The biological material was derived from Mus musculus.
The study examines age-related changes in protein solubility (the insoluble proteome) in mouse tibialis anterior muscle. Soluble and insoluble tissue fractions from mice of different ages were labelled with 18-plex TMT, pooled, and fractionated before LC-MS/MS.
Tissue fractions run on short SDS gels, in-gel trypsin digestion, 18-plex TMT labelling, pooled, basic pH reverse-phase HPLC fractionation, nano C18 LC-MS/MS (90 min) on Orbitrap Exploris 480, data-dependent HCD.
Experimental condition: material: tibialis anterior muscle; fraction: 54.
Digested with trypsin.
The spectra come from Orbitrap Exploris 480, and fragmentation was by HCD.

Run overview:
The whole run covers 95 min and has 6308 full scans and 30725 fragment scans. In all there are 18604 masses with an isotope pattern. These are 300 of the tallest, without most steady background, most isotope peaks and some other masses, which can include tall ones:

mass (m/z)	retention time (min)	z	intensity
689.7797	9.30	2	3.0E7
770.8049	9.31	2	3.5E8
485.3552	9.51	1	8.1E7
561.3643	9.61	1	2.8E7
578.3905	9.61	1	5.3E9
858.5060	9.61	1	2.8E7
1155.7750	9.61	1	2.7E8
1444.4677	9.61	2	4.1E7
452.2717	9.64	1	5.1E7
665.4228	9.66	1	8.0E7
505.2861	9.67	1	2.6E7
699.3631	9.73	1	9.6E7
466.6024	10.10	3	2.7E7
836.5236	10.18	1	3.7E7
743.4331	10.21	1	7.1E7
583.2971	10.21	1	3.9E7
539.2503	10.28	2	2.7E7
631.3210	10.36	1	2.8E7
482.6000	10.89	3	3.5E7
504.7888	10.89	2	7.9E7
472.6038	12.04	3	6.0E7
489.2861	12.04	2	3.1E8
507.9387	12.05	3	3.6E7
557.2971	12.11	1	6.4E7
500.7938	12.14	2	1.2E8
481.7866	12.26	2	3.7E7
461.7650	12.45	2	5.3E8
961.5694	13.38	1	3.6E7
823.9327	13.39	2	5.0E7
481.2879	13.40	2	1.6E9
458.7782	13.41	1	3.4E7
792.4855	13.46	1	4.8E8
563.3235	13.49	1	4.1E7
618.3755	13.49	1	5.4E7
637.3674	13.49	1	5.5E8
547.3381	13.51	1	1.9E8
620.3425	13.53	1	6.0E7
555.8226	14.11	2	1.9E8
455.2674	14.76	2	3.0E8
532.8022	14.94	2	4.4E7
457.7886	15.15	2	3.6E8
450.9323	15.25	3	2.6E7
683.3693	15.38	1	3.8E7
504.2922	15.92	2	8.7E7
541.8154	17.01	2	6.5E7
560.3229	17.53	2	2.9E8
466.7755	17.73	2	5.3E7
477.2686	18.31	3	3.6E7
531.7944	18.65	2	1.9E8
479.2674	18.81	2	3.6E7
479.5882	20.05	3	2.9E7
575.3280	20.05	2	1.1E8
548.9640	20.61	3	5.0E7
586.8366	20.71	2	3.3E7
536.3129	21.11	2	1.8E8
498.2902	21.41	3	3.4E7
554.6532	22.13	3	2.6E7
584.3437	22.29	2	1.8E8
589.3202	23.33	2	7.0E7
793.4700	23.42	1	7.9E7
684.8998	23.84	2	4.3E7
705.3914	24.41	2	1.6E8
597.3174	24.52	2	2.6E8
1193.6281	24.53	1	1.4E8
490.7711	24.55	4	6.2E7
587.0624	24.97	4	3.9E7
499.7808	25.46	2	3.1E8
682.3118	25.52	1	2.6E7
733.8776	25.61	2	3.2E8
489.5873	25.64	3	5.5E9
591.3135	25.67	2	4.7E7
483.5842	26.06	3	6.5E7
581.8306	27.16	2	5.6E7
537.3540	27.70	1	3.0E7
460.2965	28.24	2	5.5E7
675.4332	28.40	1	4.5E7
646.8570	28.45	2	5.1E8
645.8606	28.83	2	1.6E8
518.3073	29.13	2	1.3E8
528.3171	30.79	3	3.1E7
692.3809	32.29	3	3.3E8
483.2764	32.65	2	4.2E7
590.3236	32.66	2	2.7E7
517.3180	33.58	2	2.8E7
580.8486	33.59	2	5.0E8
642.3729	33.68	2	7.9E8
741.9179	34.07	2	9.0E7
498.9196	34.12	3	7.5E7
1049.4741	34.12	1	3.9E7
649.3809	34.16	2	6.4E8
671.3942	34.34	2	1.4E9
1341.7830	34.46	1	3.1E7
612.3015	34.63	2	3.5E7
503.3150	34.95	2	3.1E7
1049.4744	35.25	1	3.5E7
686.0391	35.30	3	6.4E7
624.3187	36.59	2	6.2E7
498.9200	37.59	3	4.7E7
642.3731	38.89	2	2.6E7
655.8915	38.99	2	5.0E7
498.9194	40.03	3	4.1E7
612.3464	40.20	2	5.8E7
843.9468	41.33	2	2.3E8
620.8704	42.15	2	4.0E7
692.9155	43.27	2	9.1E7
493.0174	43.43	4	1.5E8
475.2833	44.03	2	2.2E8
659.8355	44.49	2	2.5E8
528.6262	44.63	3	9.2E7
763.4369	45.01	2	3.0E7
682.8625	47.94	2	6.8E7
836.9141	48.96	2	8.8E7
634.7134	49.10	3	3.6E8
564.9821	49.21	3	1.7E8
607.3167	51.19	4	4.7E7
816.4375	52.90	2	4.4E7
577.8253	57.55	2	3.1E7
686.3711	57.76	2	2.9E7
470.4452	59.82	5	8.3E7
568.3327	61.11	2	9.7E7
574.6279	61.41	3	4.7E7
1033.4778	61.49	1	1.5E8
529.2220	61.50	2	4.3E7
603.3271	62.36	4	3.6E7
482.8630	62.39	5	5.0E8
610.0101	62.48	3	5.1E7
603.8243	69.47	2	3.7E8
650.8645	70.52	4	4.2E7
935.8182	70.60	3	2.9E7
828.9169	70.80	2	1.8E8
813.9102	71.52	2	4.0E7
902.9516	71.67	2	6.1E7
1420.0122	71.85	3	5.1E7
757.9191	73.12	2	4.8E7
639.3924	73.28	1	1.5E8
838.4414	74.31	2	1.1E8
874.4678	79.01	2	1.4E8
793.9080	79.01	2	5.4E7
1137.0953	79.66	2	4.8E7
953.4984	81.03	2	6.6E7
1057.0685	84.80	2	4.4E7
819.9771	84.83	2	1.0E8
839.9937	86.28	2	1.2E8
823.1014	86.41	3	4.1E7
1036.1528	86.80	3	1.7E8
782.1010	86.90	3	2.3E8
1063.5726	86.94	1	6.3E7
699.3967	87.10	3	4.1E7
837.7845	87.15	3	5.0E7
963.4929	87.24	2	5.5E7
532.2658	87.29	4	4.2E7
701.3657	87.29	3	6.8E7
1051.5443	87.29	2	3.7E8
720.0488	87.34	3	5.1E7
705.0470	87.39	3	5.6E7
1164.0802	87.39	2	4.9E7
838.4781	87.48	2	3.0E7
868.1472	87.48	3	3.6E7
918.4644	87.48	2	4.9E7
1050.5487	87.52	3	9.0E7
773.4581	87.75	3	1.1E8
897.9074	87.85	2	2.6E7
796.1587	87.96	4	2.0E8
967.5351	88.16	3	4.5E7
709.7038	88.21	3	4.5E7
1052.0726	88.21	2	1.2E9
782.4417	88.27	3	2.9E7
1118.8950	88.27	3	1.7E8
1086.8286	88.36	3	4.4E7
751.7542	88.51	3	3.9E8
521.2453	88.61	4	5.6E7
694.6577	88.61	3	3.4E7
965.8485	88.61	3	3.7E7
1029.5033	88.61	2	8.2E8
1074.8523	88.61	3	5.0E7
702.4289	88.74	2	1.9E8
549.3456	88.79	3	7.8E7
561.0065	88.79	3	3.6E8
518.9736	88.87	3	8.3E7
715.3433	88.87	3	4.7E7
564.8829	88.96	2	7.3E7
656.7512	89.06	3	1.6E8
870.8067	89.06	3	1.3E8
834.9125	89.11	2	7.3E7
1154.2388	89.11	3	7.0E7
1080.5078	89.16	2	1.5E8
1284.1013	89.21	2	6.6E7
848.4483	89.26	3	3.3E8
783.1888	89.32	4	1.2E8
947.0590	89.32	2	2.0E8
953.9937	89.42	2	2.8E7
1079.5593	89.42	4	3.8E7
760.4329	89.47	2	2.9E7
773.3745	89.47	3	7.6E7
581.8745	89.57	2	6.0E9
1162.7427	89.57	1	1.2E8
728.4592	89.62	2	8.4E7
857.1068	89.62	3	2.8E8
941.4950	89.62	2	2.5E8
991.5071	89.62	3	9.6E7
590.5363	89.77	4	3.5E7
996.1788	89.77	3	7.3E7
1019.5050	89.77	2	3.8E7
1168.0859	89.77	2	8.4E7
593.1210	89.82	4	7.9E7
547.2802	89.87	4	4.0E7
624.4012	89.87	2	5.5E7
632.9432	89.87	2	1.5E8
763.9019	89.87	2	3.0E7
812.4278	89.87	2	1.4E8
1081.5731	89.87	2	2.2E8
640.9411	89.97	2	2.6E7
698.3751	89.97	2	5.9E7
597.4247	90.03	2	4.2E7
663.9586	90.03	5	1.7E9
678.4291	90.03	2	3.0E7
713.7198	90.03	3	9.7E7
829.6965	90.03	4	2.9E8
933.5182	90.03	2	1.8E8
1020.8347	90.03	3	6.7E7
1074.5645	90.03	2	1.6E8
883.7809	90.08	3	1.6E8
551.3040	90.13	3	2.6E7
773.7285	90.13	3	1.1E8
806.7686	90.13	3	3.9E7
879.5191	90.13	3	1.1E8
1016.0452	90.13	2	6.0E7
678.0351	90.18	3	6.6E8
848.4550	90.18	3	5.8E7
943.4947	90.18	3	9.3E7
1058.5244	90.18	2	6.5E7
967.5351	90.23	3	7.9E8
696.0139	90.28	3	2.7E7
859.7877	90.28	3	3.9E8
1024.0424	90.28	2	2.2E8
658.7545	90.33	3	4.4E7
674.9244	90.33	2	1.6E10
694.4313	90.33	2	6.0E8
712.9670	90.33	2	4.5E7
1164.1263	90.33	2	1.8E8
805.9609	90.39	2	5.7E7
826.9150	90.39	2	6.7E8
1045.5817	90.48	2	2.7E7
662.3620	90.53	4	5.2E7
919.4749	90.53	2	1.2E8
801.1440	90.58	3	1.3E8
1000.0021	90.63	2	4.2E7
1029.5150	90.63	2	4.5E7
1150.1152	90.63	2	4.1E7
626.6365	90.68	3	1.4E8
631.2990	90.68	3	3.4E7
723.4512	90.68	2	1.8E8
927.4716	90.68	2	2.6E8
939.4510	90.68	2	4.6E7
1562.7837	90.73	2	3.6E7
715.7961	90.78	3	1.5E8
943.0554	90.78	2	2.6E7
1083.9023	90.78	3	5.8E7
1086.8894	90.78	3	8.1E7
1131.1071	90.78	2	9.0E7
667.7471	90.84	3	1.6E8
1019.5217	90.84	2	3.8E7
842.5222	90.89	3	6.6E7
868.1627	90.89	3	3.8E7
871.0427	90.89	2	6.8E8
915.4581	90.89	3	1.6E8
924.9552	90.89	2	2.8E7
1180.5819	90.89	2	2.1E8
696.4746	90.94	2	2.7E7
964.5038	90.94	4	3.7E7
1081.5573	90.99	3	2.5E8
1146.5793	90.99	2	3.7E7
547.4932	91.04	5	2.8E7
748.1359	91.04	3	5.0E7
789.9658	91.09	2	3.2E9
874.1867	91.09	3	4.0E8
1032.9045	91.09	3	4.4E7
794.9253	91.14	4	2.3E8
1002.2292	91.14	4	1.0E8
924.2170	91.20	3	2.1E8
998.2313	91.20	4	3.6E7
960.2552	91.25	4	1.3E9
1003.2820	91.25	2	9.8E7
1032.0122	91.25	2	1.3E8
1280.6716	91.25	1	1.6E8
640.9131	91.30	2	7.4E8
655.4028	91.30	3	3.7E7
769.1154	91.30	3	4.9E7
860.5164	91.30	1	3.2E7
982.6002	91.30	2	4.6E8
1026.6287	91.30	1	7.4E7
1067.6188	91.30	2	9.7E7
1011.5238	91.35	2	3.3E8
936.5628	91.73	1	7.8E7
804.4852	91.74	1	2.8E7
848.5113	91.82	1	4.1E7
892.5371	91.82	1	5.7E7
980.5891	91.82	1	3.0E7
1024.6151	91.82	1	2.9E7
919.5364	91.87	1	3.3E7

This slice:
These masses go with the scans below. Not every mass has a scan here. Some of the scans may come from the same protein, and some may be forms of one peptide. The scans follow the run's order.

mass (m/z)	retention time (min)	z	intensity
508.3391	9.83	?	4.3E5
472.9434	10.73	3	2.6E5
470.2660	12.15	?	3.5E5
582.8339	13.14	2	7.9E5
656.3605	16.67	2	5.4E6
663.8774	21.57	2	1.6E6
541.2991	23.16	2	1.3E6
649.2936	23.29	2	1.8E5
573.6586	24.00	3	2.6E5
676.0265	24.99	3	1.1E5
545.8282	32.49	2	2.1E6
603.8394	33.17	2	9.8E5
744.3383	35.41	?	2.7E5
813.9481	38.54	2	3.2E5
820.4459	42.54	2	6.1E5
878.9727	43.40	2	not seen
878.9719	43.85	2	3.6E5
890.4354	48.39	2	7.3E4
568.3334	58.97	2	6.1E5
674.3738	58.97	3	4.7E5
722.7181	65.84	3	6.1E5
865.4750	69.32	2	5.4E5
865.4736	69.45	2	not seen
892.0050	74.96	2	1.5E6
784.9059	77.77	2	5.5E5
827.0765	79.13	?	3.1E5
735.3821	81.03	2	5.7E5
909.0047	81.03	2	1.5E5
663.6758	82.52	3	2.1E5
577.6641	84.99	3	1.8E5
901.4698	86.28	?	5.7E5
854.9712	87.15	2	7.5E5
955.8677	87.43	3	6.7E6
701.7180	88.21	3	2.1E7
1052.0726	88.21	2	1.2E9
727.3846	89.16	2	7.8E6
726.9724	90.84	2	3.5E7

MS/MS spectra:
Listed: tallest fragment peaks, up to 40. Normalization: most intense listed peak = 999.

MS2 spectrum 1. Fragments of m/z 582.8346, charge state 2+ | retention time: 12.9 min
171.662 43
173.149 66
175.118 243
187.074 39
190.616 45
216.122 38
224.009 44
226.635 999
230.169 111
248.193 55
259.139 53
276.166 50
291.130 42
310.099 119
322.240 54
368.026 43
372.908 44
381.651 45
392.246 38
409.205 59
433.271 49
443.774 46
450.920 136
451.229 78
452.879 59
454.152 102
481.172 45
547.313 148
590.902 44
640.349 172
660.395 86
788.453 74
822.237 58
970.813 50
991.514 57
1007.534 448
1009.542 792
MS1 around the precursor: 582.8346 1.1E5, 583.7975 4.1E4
Potential peptides:
* (tmtpro)-QNLQTTR - almost certain, 99%
Source protein: Biotin--protein ligase (Hlcs, Q920N2)
Fragment assignments:
175.118 y1
276.166 y2
433.271 b1
547.313 b2
660.395 b3
788.453 b4
259.139 y2-NH3

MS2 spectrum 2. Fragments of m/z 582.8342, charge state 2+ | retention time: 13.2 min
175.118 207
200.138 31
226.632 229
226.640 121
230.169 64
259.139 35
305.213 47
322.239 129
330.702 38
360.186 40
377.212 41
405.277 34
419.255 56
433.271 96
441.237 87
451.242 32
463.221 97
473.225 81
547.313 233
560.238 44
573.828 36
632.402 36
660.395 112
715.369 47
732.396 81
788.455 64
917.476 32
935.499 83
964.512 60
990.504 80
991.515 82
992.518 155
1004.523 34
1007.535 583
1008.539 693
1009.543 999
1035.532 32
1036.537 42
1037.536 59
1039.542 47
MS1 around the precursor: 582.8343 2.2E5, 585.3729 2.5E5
Same precursor as scan 1 and at about the same time. The peaks in common include scan 1's b1, b2, b3, b4 and y1.
Potential peptides:
* (tmtpro)-QNLQTTR - almost certain, 99%
Source protein: Biotin--protein ligase (Hlcs, Q920N2)
Fragment assignments:
175.118 y1
377.212 y3
732.396 y6
433.271 b1
547.313 b2
660.395 b3
788.455 b4
259.139 y2-NH3
360.186 y3-NH3
715.369 y6-NH3
405.277 a1
632.402 a3
573.828 parent-H2O^2+
305.213 whole tag

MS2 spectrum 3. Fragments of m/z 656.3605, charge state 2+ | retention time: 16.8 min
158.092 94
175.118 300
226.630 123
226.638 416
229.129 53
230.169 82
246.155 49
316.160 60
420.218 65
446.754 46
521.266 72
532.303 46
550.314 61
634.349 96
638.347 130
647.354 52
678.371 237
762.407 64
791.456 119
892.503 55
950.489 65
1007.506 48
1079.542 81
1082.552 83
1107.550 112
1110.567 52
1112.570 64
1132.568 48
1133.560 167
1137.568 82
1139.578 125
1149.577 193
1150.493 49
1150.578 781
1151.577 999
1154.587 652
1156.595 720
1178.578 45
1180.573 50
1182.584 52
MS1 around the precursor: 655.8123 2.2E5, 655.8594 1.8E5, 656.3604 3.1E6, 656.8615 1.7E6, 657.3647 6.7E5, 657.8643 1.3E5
Potential peptides:
* (tmtpro)-GSTQLTSSAR - almost certain, 99%
Source protein: Obscurin (Obscn, A2AAJ9)
Fragment assignments:
175.118 y1
246.155 y2
420.218 y4
521.266 y5
634.349 y6
762.407 y7
950.489 y9
550.314 b3
678.371 b4
791.456 b5
892.503 b6
158.092 y1-NH3
229.129 y2-NH3
316.160 y3-NH3
532.303 b3-H2O
647.354 parent-H2O^2+

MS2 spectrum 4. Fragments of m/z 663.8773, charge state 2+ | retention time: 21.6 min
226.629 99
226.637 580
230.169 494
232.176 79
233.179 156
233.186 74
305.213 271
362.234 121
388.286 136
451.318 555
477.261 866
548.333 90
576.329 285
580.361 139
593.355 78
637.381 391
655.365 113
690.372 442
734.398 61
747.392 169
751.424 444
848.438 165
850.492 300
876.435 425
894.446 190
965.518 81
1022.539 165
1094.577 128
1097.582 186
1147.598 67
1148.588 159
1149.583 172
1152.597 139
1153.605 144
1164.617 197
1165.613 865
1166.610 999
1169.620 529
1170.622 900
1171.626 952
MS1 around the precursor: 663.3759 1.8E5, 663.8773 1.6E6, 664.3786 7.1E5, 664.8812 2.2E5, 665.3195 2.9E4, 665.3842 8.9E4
Potential peptides:
* (tmtpro)-GDVNGEK(tmtpro) - almost certain, 99%
Source protein: Glutathione peroxidase 3 (Gpx3, P46412)
Fragment assignments:
451.318 y1
580.361 y2
637.381 y3
751.424 y4
850.492 y5
965.518 y6
362.234 b1
477.261 b2
576.329 b3
690.372 b4
747.392 b5
876.435 b6
734.398 y4-NH3
548.333 a3
848.438 a6
655.365 parent-NH3^2+
305.213 whole tag

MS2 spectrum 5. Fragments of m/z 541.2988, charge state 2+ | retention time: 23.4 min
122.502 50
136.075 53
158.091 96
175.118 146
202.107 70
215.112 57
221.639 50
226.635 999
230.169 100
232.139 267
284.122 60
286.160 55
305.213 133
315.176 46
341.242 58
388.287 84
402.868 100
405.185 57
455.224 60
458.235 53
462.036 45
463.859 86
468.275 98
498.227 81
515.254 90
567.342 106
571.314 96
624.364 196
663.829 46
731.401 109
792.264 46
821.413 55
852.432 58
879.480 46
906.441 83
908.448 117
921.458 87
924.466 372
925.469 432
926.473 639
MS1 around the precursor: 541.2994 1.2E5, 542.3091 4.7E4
Potential peptides:
* (tmtpro)-YVGPEGR - almost certain, 99%
Source protein: TBC1 domain family member 17 (Tbc1d17, Q8BYH7)
Fragment assignments:
175.118 y1
232.139 y2
458.235 y4
515.254 y5
468.275 b1
567.342 b2
624.364 b3
158.091 y1-NH3
215.112 y2-NH3
498.227 y5-NH3
284.122 internal GPE
136.075 immonium Y
305.213 whole tag

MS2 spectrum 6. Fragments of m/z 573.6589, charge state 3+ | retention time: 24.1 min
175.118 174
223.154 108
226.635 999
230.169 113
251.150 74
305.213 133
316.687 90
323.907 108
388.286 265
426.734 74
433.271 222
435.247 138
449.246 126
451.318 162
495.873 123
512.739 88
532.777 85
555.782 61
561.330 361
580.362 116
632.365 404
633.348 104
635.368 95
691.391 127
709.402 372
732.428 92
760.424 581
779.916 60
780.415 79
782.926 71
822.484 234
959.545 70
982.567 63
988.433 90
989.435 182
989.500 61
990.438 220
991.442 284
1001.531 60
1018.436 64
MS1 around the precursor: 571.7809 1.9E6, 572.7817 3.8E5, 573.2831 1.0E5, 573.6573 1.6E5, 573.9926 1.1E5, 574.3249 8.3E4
Potential peptides:
* (tmtpro)-QQAQHLEEK(tmtpro) - almost certain, 99%
Source protein: A-kinase anchor protein 13 (Akap13, E9Q394)
Fragment assignments:
451.318 y1
580.362 y2
709.402 y3
822.484 y4
959.545 y5
433.271 b1
561.330 b2
632.365 b3
760.424 b4
449.246 b5^2+
691.391 y3-H2O
732.428 a4
223.154 internal HL-CO
251.150 internal HL
305.213 whole tag

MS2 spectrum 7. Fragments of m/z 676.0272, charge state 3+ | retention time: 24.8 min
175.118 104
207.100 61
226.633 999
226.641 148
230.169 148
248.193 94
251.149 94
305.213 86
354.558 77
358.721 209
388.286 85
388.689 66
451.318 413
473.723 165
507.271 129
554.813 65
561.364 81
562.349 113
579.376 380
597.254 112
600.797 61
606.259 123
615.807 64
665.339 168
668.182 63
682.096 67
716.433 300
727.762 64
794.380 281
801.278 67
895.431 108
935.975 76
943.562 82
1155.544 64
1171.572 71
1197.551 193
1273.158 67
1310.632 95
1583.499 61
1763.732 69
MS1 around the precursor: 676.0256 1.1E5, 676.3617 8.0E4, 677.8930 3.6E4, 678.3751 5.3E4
Potential peptides:
* (tmtpro)-SDGTETSTNLHQK(tmtpro) - almost certain, 99%
Source protein: Prolyl endopeptidase (Prep, Q9QUR6)
Fragment assignments:
451.318 y1
579.376 y2
716.433 y3
358.721 y3^2+
943.562 y5
507.271 b2
665.339 b4
794.380 b5
895.431 b6
1197.551 b9
1310.632 b10
561.364 y2-H2O
562.349 y2-NH3
251.149 internal LH
305.213 whole tag

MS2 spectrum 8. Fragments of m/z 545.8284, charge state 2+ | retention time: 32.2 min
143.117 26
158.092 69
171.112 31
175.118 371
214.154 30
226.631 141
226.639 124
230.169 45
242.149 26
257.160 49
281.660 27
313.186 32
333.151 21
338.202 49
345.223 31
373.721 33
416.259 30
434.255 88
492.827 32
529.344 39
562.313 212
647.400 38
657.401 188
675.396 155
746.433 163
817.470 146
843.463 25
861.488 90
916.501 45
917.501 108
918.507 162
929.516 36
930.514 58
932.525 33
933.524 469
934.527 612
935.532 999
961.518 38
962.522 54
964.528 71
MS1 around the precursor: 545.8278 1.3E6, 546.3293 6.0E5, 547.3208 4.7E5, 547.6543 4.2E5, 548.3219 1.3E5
Potential peptides:
* (tmtpro)-EQLAAVR - almost certain, 99%
Source protein: UBX domain-containing protein 1 (Ubxn1, Q922Y1)
Fragment assignments:
175.118 y1
345.223 y3
416.259 y4
529.344 y5
657.401 y6
434.255 b1
562.313 b2
675.396 b3
746.433 b4
817.470 b5
158.092 y1-NH3
257.160 y2-NH3
647.400 a3
242.149 internal AAV
313.186 internal QLA

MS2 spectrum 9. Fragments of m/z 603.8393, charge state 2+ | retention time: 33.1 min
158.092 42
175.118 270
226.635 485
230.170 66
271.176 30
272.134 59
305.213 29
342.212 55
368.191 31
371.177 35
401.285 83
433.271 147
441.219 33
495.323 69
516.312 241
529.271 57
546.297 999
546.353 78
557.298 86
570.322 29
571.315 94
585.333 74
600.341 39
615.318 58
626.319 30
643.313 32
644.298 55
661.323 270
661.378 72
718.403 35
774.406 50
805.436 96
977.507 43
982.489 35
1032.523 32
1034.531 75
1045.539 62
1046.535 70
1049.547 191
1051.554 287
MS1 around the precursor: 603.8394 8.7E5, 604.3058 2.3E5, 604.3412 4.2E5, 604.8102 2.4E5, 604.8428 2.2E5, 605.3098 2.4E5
Potential peptides:
* (tmtpro)-QIDGSLNR - almost certain, 99%
Source protein: Phosphorylase b kinase regulatory subunit beta (Phkb, Q7TSH2)
Fragment assignments:
175.118 y1
546.297 y5
661.323 y6
774.406 y7
433.271 b1
546.353 b2
661.378 b3
718.403 b4
805.436 b5
158.092 y1-NH3
272.134 y2-NH3
529.271 y5-NH3
643.313 y6-H2O
644.298 y6-NH3
305.213 whole tag

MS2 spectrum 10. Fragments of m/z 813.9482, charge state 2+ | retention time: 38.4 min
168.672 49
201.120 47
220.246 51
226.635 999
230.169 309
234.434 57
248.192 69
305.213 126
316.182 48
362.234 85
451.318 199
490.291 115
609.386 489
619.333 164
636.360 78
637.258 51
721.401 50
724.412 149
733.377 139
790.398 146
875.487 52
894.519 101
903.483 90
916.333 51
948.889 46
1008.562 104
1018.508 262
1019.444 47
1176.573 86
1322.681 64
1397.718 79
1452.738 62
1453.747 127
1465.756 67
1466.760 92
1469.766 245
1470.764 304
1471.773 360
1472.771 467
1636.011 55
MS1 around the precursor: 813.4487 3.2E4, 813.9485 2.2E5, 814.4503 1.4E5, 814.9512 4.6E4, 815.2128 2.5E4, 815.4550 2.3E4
Potential peptides:
* (tmtpro)-GQENGLDGTK(tmtpro) - almost certain, 99%
Source protein: Ubiquitin-associated protein 2-like (Ubap2l, Q80X50)
Fragment assignments:
451.318 y1
609.386 y3
724.412 y4
894.519 y6
1008.562 y7
362.234 b1
490.291 b2
619.333 b3
733.377 b4
790.398 b5
903.483 b6
1018.508 b7
1176.573 b9
875.487 a6
305.213 whole tag

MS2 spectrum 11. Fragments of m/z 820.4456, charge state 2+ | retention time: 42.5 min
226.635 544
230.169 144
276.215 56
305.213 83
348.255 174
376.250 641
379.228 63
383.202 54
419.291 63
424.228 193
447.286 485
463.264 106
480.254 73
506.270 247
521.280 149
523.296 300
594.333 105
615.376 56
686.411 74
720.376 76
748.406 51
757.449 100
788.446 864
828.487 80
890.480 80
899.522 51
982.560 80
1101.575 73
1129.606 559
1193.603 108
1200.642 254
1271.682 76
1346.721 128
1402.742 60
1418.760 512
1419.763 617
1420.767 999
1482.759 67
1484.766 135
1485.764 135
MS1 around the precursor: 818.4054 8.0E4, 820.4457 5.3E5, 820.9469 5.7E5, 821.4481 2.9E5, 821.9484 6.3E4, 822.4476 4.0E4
Potential peptides:
* (tmtpro)-AAPAAAAAM(ox)APPGPR - almost certain, 99%
Source protein: Dihydrolipoyllysine-residue acetyltransferase component of pyruvate dehydrogenase complex, mitochondrial (Dlat, Q8BMF4)
Fragment assignments:
523.296 y5
594.333 y6
1193.603 y13
376.250 b1
447.286 b2
615.376 b4
686.411 b5
757.449 b6
828.487 b7
899.522 b8
506.270 y5-NH3
748.406 y8-CH4SO
890.480 y10-CH4SO
1129.606 y13-CH4SO
1200.642 y14-CH4SO
982.560 b9-CH4SO
348.255 a1
419.291 a2
788.446 parent-CH4SO^2+
305.213 whole tag

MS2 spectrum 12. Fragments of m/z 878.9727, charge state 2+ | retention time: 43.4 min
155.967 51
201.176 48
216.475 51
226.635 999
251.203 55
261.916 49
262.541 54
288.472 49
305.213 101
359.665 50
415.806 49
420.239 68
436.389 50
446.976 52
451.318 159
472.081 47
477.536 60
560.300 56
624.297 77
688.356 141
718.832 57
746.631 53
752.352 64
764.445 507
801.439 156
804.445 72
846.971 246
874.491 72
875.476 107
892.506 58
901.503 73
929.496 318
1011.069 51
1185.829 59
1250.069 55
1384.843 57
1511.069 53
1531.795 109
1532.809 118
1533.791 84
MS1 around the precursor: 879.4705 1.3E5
Potential peptides:
* (tmtpro)-DGM(ox)QLQPSEK(tmtpro) - almost certain, 99%
Source protein: Obscurin (Obscn, A2AAJ9)
Fragment assignments:
451.318 y1
764.445 y4
892.506 y5
420.239 b1
624.297 b3
752.352 b4
874.491 y5-H2O
875.476 y5-NH3
560.300 b3-CH4SO
688.356 b4-CH4SO
801.439 b5-CH4SO
929.496 b6-CH4SO
846.971 parent-CH4SO^2+
305.213 whole tag

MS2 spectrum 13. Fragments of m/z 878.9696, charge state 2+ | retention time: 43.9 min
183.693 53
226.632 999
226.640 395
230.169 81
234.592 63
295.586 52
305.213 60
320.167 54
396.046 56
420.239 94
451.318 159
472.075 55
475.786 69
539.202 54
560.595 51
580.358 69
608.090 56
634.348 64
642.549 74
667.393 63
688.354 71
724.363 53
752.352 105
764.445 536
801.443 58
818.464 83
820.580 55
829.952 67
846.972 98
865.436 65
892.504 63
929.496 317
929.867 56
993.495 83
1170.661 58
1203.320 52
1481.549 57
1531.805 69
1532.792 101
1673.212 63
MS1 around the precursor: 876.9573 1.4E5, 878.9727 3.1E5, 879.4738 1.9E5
Same precursor as scan 12. Shared peaks include that scan's b1, b4, y1, y4 and y5.
Potential peptides:
* (tmtpro)-DGM(ox)QLQPSEK(tmtpro) - almost certain, 99%
Source protein: Obscurin (Obscn, A2AAJ9)
Fragment assignments:
451.318 y1
580.358 y2
667.393 y3
764.445 y4
892.504 y5
420.239 b1
752.352 b4
865.436 b5
993.495 b6
688.354 b4-CH4SO
801.443 b5-CH4SO
929.496 b6-CH4SO
724.363 a4
846.972 parent-CH4SO^2+
305.213 whole tag

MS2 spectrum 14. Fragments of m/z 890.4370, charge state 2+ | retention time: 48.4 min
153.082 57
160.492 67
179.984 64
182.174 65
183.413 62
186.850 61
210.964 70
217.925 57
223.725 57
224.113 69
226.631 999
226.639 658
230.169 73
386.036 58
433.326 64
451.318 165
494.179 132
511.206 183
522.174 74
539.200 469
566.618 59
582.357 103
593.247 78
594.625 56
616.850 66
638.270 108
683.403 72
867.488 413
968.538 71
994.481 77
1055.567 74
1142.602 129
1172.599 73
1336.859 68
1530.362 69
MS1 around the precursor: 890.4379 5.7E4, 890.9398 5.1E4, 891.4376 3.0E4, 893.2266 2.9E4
Potential peptides:
* (ac)-MNNHVSSTPSTMK(tmtpro) - almost certain, 99%
Source protein: Fatty acid CoA ligase Acsl3 (Acsl3, Q9CZW4)
Fragment assignments:
451.318 y1
582.357 y2
683.403 y3
867.488 y5
968.538 y6
1055.567 y7
1142.602 y8
539.200 b4
638.270 b5
522.174 b4-NH3
511.206 a4

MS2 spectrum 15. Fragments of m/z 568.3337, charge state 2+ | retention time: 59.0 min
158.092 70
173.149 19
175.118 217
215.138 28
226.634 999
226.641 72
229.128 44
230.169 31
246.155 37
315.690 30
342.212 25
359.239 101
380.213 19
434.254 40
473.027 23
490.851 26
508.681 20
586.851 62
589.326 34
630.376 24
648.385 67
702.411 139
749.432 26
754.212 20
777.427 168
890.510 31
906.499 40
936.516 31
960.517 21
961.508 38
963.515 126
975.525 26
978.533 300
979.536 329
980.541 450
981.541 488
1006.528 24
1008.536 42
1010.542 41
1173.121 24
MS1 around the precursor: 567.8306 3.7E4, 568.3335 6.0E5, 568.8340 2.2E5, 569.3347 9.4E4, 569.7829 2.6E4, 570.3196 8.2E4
Potential peptides:
* (tmtpro)-ELTELAR - almost certain, 99%
Source protein: Fatty acid CoA ligase Acsl3 (Acsl3, Q9CZW4)
Fragment assignments:
175.118 y1
246.155 y2
359.239 y3
589.326 y5
702.411 y6
434.254 b1
648.385 b3
777.427 b4
890.510 b5
158.092 y1-NH3
229.128 y2-NH3
342.212 y3-NH3
630.376 b3-H2O
749.432 a4

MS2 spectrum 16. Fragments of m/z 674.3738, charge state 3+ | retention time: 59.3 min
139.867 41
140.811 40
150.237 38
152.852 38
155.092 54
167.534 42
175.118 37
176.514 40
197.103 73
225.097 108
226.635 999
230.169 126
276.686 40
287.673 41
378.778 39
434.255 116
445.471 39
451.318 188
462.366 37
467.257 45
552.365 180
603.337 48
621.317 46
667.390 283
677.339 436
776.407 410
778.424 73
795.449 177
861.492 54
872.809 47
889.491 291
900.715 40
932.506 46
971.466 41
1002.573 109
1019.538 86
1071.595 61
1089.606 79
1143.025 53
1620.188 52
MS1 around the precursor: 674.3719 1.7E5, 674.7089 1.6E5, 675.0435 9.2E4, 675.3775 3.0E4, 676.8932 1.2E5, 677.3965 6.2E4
Potential peptides:
* (tmtpro)-EQDVLLSHQDTK(tmtpro) - almost certain, 99%
Source protein: Kinectin (Ktn1, Q61595)
Fragment assignments:
451.318 y1
552.365 y2
276.686 y2^2+
667.390 y3
795.449 y4
932.506 y5
1019.538 y6
434.255 b1
677.339 b3
776.407 b4
889.491 b5
1002.573 b6
1089.606 b7
778.424 y4-NH3
1071.595 b7-H2O
861.492 a5
197.103 internal SH-CO
225.097 internal SH

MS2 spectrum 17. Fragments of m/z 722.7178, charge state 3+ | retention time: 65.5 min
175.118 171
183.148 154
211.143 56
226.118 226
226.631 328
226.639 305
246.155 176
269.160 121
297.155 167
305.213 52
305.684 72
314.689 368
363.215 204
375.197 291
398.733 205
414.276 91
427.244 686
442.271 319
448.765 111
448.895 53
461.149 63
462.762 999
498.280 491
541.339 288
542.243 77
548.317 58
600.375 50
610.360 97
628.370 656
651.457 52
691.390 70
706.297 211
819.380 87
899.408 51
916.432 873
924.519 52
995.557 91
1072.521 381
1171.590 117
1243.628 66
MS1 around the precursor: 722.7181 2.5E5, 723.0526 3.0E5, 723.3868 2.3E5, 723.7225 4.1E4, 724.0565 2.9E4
Potential peptides:
* (tmtpro)-HVSPAGAAVGVPLSEDEAR - almost certain, 99%
Source protein: Bifunctional purine biosynthesis protein ATIC (Atic, Q9CWJ9)
Fragment assignments:
175.118 y1
246.155 y2
375.197 y3
706.297 y6
819.380 y7
916.432 y8
1072.521 y10
1171.590 y11
442.271 b1
541.339 b2
628.370 b3
314.689 b3^2+
363.215 b4^2+
398.733 b5^2+
427.244 b6^2+
924.519 b7
462.762 b7^2+
995.557 b8
498.280 b8^2+
899.408 y8-NH3
610.360 b3-H2O
305.684 b3-H2O^2+
414.276 a1
600.375 a3
183.148 internal PL-CO
211.143 internal PL
226.118 internal PAG
297.155 internal PAGA
461.149 internal SEDE
542.243 internal PLSED
305.213 whole tag

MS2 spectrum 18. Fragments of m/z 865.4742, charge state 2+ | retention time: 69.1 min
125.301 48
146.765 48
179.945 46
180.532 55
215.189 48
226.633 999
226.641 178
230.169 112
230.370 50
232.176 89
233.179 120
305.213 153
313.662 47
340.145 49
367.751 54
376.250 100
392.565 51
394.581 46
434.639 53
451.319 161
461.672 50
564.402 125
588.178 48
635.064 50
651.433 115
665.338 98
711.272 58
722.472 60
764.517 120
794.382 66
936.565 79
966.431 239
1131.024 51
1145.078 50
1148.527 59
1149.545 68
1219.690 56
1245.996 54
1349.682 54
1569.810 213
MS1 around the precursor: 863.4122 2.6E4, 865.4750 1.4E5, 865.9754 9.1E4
Potential peptides:
* (tmtpro)-ASSDEGDLSLK(tmtpro) - almost certain, 99%
Source protein: Myosin XVIIIb (Myo18b, E9PV66)
Fragment assignments:
451.319 y1
564.402 y2
651.433 y3
764.517 y4
936.565 y6
376.250 b1
665.338 b4
794.382 b5
966.431 b7
1148.527 b9-H2O
305.213 whole tag
1149.545 b9-H2O isotope

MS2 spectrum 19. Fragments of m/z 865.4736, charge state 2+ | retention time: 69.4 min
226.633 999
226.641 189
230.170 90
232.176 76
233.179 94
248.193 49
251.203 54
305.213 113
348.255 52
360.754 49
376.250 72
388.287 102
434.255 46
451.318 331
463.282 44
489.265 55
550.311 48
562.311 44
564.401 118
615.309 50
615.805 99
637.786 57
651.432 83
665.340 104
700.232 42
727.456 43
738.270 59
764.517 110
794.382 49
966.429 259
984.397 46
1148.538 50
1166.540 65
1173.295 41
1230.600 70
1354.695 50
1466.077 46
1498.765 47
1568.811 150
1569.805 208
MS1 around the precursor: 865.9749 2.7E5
The same precursor as scan 18 and at about the same time. Recurring here: scan 18's b1, b4, b5, b7, y1, y2, y3 and y4.
Potential peptides:
* (tmtpro)-ASSDEGDLSLK(tmtpro) - almost certain, 99%
Source protein: Myosin XVIIIb (Myo18b, E9PV66)
Fragment assignments:
451.318 y1
564.401 y2
651.432 y3
764.517 y4
1354.695 y10
376.250 b1
463.282 b2
550.311 b3
665.340 b4
794.382 b5
966.429 b7
1166.540 b9
1148.538 b9-H2O
348.255 a1
305.213 whole tag

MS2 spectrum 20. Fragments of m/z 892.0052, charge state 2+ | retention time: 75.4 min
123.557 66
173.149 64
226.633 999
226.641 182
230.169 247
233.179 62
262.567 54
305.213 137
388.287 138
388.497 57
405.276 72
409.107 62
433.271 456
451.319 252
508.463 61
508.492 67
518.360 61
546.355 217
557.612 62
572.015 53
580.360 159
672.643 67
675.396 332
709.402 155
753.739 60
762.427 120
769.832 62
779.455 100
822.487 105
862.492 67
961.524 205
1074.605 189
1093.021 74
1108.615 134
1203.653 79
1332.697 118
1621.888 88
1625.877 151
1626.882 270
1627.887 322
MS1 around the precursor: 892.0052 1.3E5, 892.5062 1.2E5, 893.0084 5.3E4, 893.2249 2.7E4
Potential peptides:
* (tmtpro)-QLESQALEEK(tmtpro) - almost certain, 99%
Source protein: Methionine aminopeptidase 2 (Metap2, O08663)
Fragment assignments:
451.319 y1
580.360 y2
709.402 y3
822.487 y4
1108.615 y7
433.271 b1
546.355 b2
675.396 b3
762.427 b4
961.524 b6
1074.605 b7
1203.653 b8
1332.697 b9
405.276 a1
518.360 a2
305.213 whole tag

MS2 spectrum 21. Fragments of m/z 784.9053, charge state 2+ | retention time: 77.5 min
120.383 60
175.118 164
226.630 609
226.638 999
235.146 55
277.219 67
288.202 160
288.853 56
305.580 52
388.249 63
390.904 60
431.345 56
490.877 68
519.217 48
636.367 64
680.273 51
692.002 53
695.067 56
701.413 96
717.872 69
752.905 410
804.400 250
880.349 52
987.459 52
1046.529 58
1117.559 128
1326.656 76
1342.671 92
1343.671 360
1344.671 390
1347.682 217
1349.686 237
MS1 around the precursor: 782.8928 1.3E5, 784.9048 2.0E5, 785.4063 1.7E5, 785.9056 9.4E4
Potential peptides:
* (tmtpro)-M(ox)ALEGQMAELR - almost certain, 99%
Source protein: Obscurin (Obscn, A2AAJ9)
Fragment assignments:
175.118 y1
288.202 y2
804.400 y7
1046.529 y9
1117.559 y10
636.367 b3
701.413 b4-CH4SO
752.905 parent-CH4SO^2+

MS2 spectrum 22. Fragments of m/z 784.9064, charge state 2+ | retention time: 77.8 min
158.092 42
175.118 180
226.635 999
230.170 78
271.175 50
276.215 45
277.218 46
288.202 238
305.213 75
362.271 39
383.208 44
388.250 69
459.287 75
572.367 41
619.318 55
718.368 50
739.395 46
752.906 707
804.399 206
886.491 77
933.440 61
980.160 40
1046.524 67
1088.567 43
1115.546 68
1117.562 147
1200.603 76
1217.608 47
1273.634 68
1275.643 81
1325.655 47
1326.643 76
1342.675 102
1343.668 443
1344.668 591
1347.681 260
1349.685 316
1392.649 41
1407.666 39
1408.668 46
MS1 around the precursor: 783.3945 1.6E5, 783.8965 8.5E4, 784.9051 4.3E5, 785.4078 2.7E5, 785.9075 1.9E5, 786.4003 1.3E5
Same precursor as scan 21 and at about the same time. Recurring here: scan 21's y1, y2, y7, y9 and y10.
Potential peptides:
* (tmtpro)-M(ox)ALEGQMAELR - almost certain, 99%
Source protein: Obscurin (Obscn, A2AAJ9)
Fragment assignments:
175.118 y1
288.202 y2
619.318 y5
804.399 y7
933.440 y8
1046.524 y9
1117.562 y10
158.092 y1-NH3
271.175 y2-NH3
459.287 b2-CH4SO
572.367 b3-CH4SO
886.491 b6-CH4SO
1088.567 b8-CH4SO
1217.608 b9-CH4SO
752.906 parent-CH4SO^2+
305.213 whole tag

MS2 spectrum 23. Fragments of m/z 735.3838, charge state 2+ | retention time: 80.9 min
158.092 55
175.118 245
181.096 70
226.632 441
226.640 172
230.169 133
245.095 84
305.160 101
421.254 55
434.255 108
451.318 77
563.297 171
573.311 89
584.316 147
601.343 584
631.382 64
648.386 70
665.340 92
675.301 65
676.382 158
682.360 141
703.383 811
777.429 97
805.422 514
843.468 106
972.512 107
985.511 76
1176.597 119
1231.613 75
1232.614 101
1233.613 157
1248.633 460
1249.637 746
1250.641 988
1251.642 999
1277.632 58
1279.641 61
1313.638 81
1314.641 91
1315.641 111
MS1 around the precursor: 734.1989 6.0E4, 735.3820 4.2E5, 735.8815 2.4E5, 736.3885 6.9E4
Potential peptides:
* (tmtpro)-EELEPM(ox)VFR - almost certain, 99%
Source protein: Prolyl endopeptidase (Prep, Q9QUR6)
Fragment assignments:
175.118 y1
421.254 y3
665.340 y5
434.255 b1
563.297 b2
676.382 b3
805.422 b4
158.092 y1-NH3
305.160 y2-NH3
601.343 y5-CH4SO
843.468 y7-CH4SO
972.512 y8-CH4SO
985.511 b6-CH4SO
1277.632 b8-H2O
648.386 a3
777.429 a4
703.383 parent-CH4SO^2+

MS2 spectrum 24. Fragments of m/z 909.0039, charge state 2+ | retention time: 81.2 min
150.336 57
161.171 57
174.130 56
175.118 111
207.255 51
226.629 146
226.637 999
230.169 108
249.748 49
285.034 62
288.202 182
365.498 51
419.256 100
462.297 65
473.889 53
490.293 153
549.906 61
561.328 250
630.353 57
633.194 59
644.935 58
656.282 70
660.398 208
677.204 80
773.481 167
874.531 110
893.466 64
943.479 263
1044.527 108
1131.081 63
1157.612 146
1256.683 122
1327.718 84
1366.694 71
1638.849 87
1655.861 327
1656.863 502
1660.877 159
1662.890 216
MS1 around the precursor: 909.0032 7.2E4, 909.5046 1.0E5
Potential peptides:
* (tmtpro)-NAAVLTPSENVEIR - almost certain, 99%
Source protein: Obscurin (Obscn, A2AAJ9)
Fragment assignments:
175.118 y1
288.202 y2
630.353 y5
943.479 y8
1044.527 y9
1157.612 y10
1256.683 y11
1327.718 y12
419.256 b1
490.293 b2
561.328 b3
660.398 b4
773.481 b5
874.531 b6
462.297 a2
656.282 internal PSENVE

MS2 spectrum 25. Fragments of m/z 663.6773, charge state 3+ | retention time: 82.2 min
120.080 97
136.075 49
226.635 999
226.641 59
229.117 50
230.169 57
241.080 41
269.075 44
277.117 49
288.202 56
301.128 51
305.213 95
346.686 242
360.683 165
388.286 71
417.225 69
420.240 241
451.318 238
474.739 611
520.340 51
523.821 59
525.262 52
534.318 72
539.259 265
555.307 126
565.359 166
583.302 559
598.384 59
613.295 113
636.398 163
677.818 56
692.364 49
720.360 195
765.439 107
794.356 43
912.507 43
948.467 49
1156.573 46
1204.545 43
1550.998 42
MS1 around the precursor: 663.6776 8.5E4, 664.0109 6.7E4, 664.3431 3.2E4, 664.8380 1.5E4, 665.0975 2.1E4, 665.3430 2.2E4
Potential peptides:
* (tmtpro)-DYHLDEFEANK(tmtpro) - almost certain, 99%
Source protein: Myoferlin (Myof, Q69ZN7)
Fragment assignments:
451.318 y1
565.359 y2
636.398 y3
765.439 y4
912.507 y5
1156.573 y7
420.240 b1
583.302 b2
720.360 b3
360.683 b3^2+
417.225 b4^2+
948.467 b5
474.739 b5^2+
539.259 b6^2+
555.307 a2
692.364 a3
229.117 internal LD
277.117 internal EF
301.128 internal YH
120.080 immonium F
136.075 immonium Y
305.213 whole tag

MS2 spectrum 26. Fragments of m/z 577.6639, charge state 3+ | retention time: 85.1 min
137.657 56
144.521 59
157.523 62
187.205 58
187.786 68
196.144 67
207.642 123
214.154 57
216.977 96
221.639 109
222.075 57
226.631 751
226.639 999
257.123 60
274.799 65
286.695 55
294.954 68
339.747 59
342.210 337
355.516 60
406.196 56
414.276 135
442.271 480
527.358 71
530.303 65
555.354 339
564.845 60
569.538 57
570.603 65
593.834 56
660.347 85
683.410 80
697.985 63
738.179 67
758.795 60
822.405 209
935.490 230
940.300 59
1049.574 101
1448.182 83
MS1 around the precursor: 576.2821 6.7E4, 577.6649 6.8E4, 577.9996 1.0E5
Potential peptides:
* (tmtpro)-HLQIIYEINQR - almost certain, 99%
Source protein: Glycogen phosphorylase, muscle form (Pygm, Q9WUB3)
Fragment assignments:
530.303 y4
822.405 y6
935.490 y7
442.271 b1
221.639 b1^2+
555.354 b2
683.410 b3
342.210 b3^2+
414.276 a1
527.358 a2
406.196 internal IYE

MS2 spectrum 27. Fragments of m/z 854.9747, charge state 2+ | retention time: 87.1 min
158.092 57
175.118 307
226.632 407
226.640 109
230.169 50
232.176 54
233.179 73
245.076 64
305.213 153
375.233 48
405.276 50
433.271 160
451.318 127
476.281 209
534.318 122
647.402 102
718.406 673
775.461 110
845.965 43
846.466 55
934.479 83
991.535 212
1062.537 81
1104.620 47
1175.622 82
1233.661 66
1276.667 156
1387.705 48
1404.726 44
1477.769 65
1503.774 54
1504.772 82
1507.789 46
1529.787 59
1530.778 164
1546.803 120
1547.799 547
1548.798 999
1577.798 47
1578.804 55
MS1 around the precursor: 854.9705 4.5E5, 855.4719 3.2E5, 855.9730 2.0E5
Potential peptides:
* (tmtpro)-QTLQTDLETSIR - highly likely, 90%
Source protein: Myosin XVIIIb (Myo18b, E9PV66)
Fragment assignments:
175.118 y1
375.233 y3
476.281 y4
718.406 y6
934.479 y8
1062.537 y9
1175.622 y10
1276.667 y11
433.271 b1
534.318 b2
647.402 b3
775.461 b4
991.535 b6
1104.620 b7
1233.661 b8
158.092 y1-NH3
405.276 a1
845.965 parent-H2O^2+
305.213 whole tag
846.466 parent-H2O^2+ isotope

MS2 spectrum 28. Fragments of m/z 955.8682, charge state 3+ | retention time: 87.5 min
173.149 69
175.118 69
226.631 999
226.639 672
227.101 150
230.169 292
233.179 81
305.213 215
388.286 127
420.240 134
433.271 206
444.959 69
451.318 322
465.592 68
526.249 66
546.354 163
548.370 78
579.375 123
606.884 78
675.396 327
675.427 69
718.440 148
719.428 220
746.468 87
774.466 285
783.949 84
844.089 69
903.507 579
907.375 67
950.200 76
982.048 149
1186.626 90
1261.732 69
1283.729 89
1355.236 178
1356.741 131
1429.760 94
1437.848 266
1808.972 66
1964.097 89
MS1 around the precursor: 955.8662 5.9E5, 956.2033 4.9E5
Potential peptides:
* (tmtpro)-QLEVEPEGLEPEAEK(tmtpro)QK(tmtpro) - almost certain, 99%
Source protein: Lon protease homolog, mitochondrial (Lonp1, Q8CGK3)
Fragment assignments:
451.318 y1
579.375 y2
1437.848 y7
719.428 y7^2+
783.949 y8^2+
982.048 y12^2+
433.271 b1
546.354 b2
675.396 b3
774.466 b4
903.507 b5
1186.626 b8
746.468 a4
950.200 parent-NH3^3+
227.101 internal EP
526.249 internal PEGLE
305.213 whole tag

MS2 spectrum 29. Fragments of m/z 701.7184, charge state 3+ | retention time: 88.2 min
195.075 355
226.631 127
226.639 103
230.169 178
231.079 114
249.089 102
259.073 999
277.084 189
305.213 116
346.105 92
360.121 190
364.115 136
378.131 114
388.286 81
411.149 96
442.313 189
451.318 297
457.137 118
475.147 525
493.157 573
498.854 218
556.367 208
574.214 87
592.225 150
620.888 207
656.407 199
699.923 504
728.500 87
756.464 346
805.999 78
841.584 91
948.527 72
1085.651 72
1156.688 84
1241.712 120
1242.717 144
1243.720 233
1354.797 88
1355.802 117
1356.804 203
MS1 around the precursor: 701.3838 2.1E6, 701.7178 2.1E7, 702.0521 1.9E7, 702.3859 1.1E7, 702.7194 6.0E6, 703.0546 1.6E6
Potential peptides:
* (ac)-SM(ox)TDVLSAEDIK(tmtpro)K(tmtpro) - almost certain, 99%
Source protein: Parvalbumin alpha (Pvalb, P32848)
Fragment assignments:
451.318 y1
442.313 y2^2+
498.854 y3^2+
556.367 y4^2+
620.888 y5^2+
656.407 y6^2+
699.923 y7^2+
756.464 y8^2+
805.999 y9^2+
277.084 b2
378.131 b3
493.157 b4
592.225 b5
259.073 b2-H2O
360.121 b3-H2O
475.147 b4-H2O
574.214 b5-H2O
249.089 a2
346.105 internal M(ox)TD-H2O
364.115 internal M(ox)TD
305.213 whole tag

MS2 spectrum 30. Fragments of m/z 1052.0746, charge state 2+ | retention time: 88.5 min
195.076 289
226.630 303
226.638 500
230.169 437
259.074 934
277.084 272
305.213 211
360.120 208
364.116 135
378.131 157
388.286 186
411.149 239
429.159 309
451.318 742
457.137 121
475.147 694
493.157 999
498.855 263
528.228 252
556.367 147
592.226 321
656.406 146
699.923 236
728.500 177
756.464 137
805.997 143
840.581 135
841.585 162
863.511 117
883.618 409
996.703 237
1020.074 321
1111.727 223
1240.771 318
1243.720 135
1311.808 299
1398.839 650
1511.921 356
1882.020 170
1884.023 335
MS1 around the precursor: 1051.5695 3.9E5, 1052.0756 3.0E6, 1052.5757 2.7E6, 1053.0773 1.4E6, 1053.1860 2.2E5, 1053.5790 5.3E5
The same neutral mass as scan 29, at another charge and at about the same time. Shared peaks include scan 29's b3, b4, b5, y1, y6^2+, y7^2+, y8^2+ and y9^2+.
Potential peptides:
* (ac)-SM(ox)TDVLSAEDIK(tmtpro)K(tmtpro) - almost certain, 99%
Source protein: Parvalbumin alpha (Pvalb, P32848)
Fragment assignments:
451.318 y1
883.618 y2
996.703 y3
1111.727 y4
1240.771 y5
1311.808 y6
656.406 y6^2+
1398.839 y7
699.923 y7^2+
1511.921 y8
756.464 y8^2+
805.997 y9^2+
863.511 y10^2+
277.084 b2
378.131 b3
493.157 b4
592.226 b5
259.074 b2-H2O
360.120 b3-H2O
429.159 b4-CH4SO
475.147 b4-H2O
528.228 b5-CH4SO
1020.074 parent-CH4SO^2+
364.116 internal M(ox)TD
305.213 whole tag

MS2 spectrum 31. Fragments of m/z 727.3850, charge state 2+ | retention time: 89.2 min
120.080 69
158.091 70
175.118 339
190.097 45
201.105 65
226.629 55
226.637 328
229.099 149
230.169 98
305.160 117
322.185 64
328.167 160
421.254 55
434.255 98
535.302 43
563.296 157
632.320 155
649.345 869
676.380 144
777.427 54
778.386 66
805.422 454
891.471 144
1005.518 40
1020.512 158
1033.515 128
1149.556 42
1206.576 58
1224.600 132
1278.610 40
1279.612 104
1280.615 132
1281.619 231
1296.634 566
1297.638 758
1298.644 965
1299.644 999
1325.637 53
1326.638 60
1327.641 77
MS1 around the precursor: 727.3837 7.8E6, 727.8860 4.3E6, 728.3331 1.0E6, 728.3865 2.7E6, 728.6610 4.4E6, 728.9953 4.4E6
Against scan 23, the neutral mass is about 16.00 Da lighter. The peaks in common include scan 23's b1, b2, b3, b4, y1 and y3. Moved by the same mass: that scan's y5 to 649.345.
Potential peptides:
* (tmtpro)-EELEPMVFR - almost certain, 99%
Source protein: Prolyl endopeptidase (Prep, Q9QUR6)
Fragment assignments:
175.118 y1
322.185 y2
421.254 y3
649.345 y5
778.386 y6
891.471 y7
1020.512 y8
434.255 b1
563.296 b2
676.380 b3
805.422 b4
1033.515 b6
158.091 y1-NH3
305.160 y2-NH3
632.320 y5-NH3
535.302 a2
777.427 a4
1005.518 a6
328.167 internal PMV
120.080 immonium F

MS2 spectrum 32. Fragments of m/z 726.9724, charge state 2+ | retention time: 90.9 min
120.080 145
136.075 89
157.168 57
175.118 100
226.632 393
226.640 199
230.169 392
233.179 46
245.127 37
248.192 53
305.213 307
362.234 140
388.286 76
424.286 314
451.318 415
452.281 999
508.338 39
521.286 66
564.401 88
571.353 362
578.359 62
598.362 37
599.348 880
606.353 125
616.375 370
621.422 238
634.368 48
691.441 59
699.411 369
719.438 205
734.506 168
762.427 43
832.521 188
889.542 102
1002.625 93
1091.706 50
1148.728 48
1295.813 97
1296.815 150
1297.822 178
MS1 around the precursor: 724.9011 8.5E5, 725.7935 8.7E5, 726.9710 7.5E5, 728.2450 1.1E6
Potential peptides:
* (tmtpro)-GPFLLGIK(tmtpro) - almost certain, 99%
Source protein: Cytoplasmic aconitate hydratase (Aco1, P28271)
Fragment assignments:
451.318 y1
564.401 y2
621.422 y3
734.506 y4
1091.706 y7
362.234 b1
606.353 b3
719.438 b4
832.521 b5
889.542 b6
1002.625 b7
578.359 a3
691.441 a4
120.080 immonium F
305.213 whole tag

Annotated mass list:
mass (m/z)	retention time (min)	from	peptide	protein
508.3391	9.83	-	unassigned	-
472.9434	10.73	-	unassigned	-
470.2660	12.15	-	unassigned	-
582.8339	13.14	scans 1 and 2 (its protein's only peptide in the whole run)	(tmtpro)-QNLQTTR	Hlcs (rests on one peptide)
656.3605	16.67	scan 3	(tmtpro)-GSTQLTSSAR	Obscn
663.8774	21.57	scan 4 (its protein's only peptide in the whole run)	(tmtpro)-GDVNGEK(tmtpro)	Gpx3 (rests on one peptide)
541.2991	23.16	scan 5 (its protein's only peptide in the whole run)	(tmtpro)-YVGPEGR	Tbc1d17 (rests on one peptide)
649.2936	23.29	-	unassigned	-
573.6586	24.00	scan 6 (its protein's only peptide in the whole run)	(tmtpro)-QQAQHLEEK(tmtpro)	Akap13 (rests on one peptide)
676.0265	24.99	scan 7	(tmtpro)-SDGTETSTNLHQK(tmtpro)	Prep
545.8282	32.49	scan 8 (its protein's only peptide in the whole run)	(tmtpro)-EQLAAVR	Ubxn1 (rests on one peptide)
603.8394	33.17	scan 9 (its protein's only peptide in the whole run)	(tmtpro)-QIDGSLNR	Phkb (rests on one peptide)
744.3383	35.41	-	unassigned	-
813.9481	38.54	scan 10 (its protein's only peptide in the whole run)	(tmtpro)-GQENGLDGTK(tmtpro)	Ubap2l (rests on one peptide)
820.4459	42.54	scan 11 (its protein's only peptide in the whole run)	(tmtpro)-AAPAAAAAM(ox)APPGPR	Dlat (rests on one peptide)
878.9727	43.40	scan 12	(tmtpro)-DGM(ox)QLQPSEK(tmtpro)	Obscn
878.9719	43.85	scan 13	(tmtpro)-DGM(ox)QLQPSEK(tmtpro)	Obscn
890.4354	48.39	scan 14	(ac)-MNNHVSSTPSTMK(tmtpro)	Acsl3
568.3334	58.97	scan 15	(tmtpro)-ELTELAR	Acsl3
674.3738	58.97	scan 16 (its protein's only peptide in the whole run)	(tmtpro)-EQDVLLSHQDTK(tmtpro)	Ktn1 (rests on one peptide)
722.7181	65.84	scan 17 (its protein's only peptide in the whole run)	(tmtpro)-HVSPAGAAVGVPLSEDEAR	Atic (rests on one peptide)
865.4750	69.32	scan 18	(tmtpro)-ASSDEGDLSLK(tmtpro)	Myo18b
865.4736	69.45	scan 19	(tmtpro)-ASSDEGDLSLK(tmtpro)	Myo18b
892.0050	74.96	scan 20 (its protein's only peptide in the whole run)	(tmtpro)-QLESQALEEK(tmtpro)	Metap2 (rests on one peptide)
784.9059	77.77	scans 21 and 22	(tmtpro)-M(ox)ALEGQMAELR	Obscn
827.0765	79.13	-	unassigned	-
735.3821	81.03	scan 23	(tmtpro)-EELEPM(ox)VFR	Prep
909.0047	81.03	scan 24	(tmtpro)-NAAVLTPSENVEIR	Obscn
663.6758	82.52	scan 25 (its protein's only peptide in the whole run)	(tmtpro)-DYHLDEFEANK(tmtpro)	Myof (rests on one peptide)
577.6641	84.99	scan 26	(tmtpro)-HLQIIYEINQR	Pygm
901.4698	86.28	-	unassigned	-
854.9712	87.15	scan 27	(tmtpro)-QTLQTDLETSIR	Myo18b
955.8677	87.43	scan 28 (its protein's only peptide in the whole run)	(tmtpro)-QLEVEPEGLEPEAEK(tmtpro)QK(tmtpro)	Lonp1 (rests on one peptide)
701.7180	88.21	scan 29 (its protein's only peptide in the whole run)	(ac)-SM(ox)TDVLSAEDIK(tmtpro)K(tmtpro)	Pvalb (rests on one peptide)
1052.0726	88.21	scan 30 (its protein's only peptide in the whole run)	(ac)-SM(ox)TDVLSAEDIK(tmtpro)K(tmtpro)	Pvalb (rests on one peptide)
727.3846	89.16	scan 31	(tmtpro)-EELEPMVFR	Prep
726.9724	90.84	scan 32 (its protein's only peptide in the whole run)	(tmtpro)-GPFLLGIK(tmtpro)	Aco1 (rests on one peptide)

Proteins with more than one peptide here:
- Scans 3, 12, 13, 21, 22 and 24: 4 peptides of Obscurin (Obscn, A2AAJ9). These scans cover residues 2367-2376, 2456-2469, 2948-2958 and 7342-7351 of its 8886 residues.
- Scans 7, 23 and 31: 2 peptides of Prolyl endopeptidase (Prep, Q9QUR6). These scans cover residues 197-209 and 415-423 of its 710 residues.
- Scans 14 and 15: 2 peptides of Fatty acid CoA ligase Acsl3 (Acsl3, Q9CZW4). These scans cover residues 1-13 and 631-637 of its 720 residues.
- Scans 18, 19 and 27: 2 peptides of Myosin XVIIIb (Myo18b, E9PV66). These scans cover residues 2104-2115 and 2334-2344 of its 2605 residues.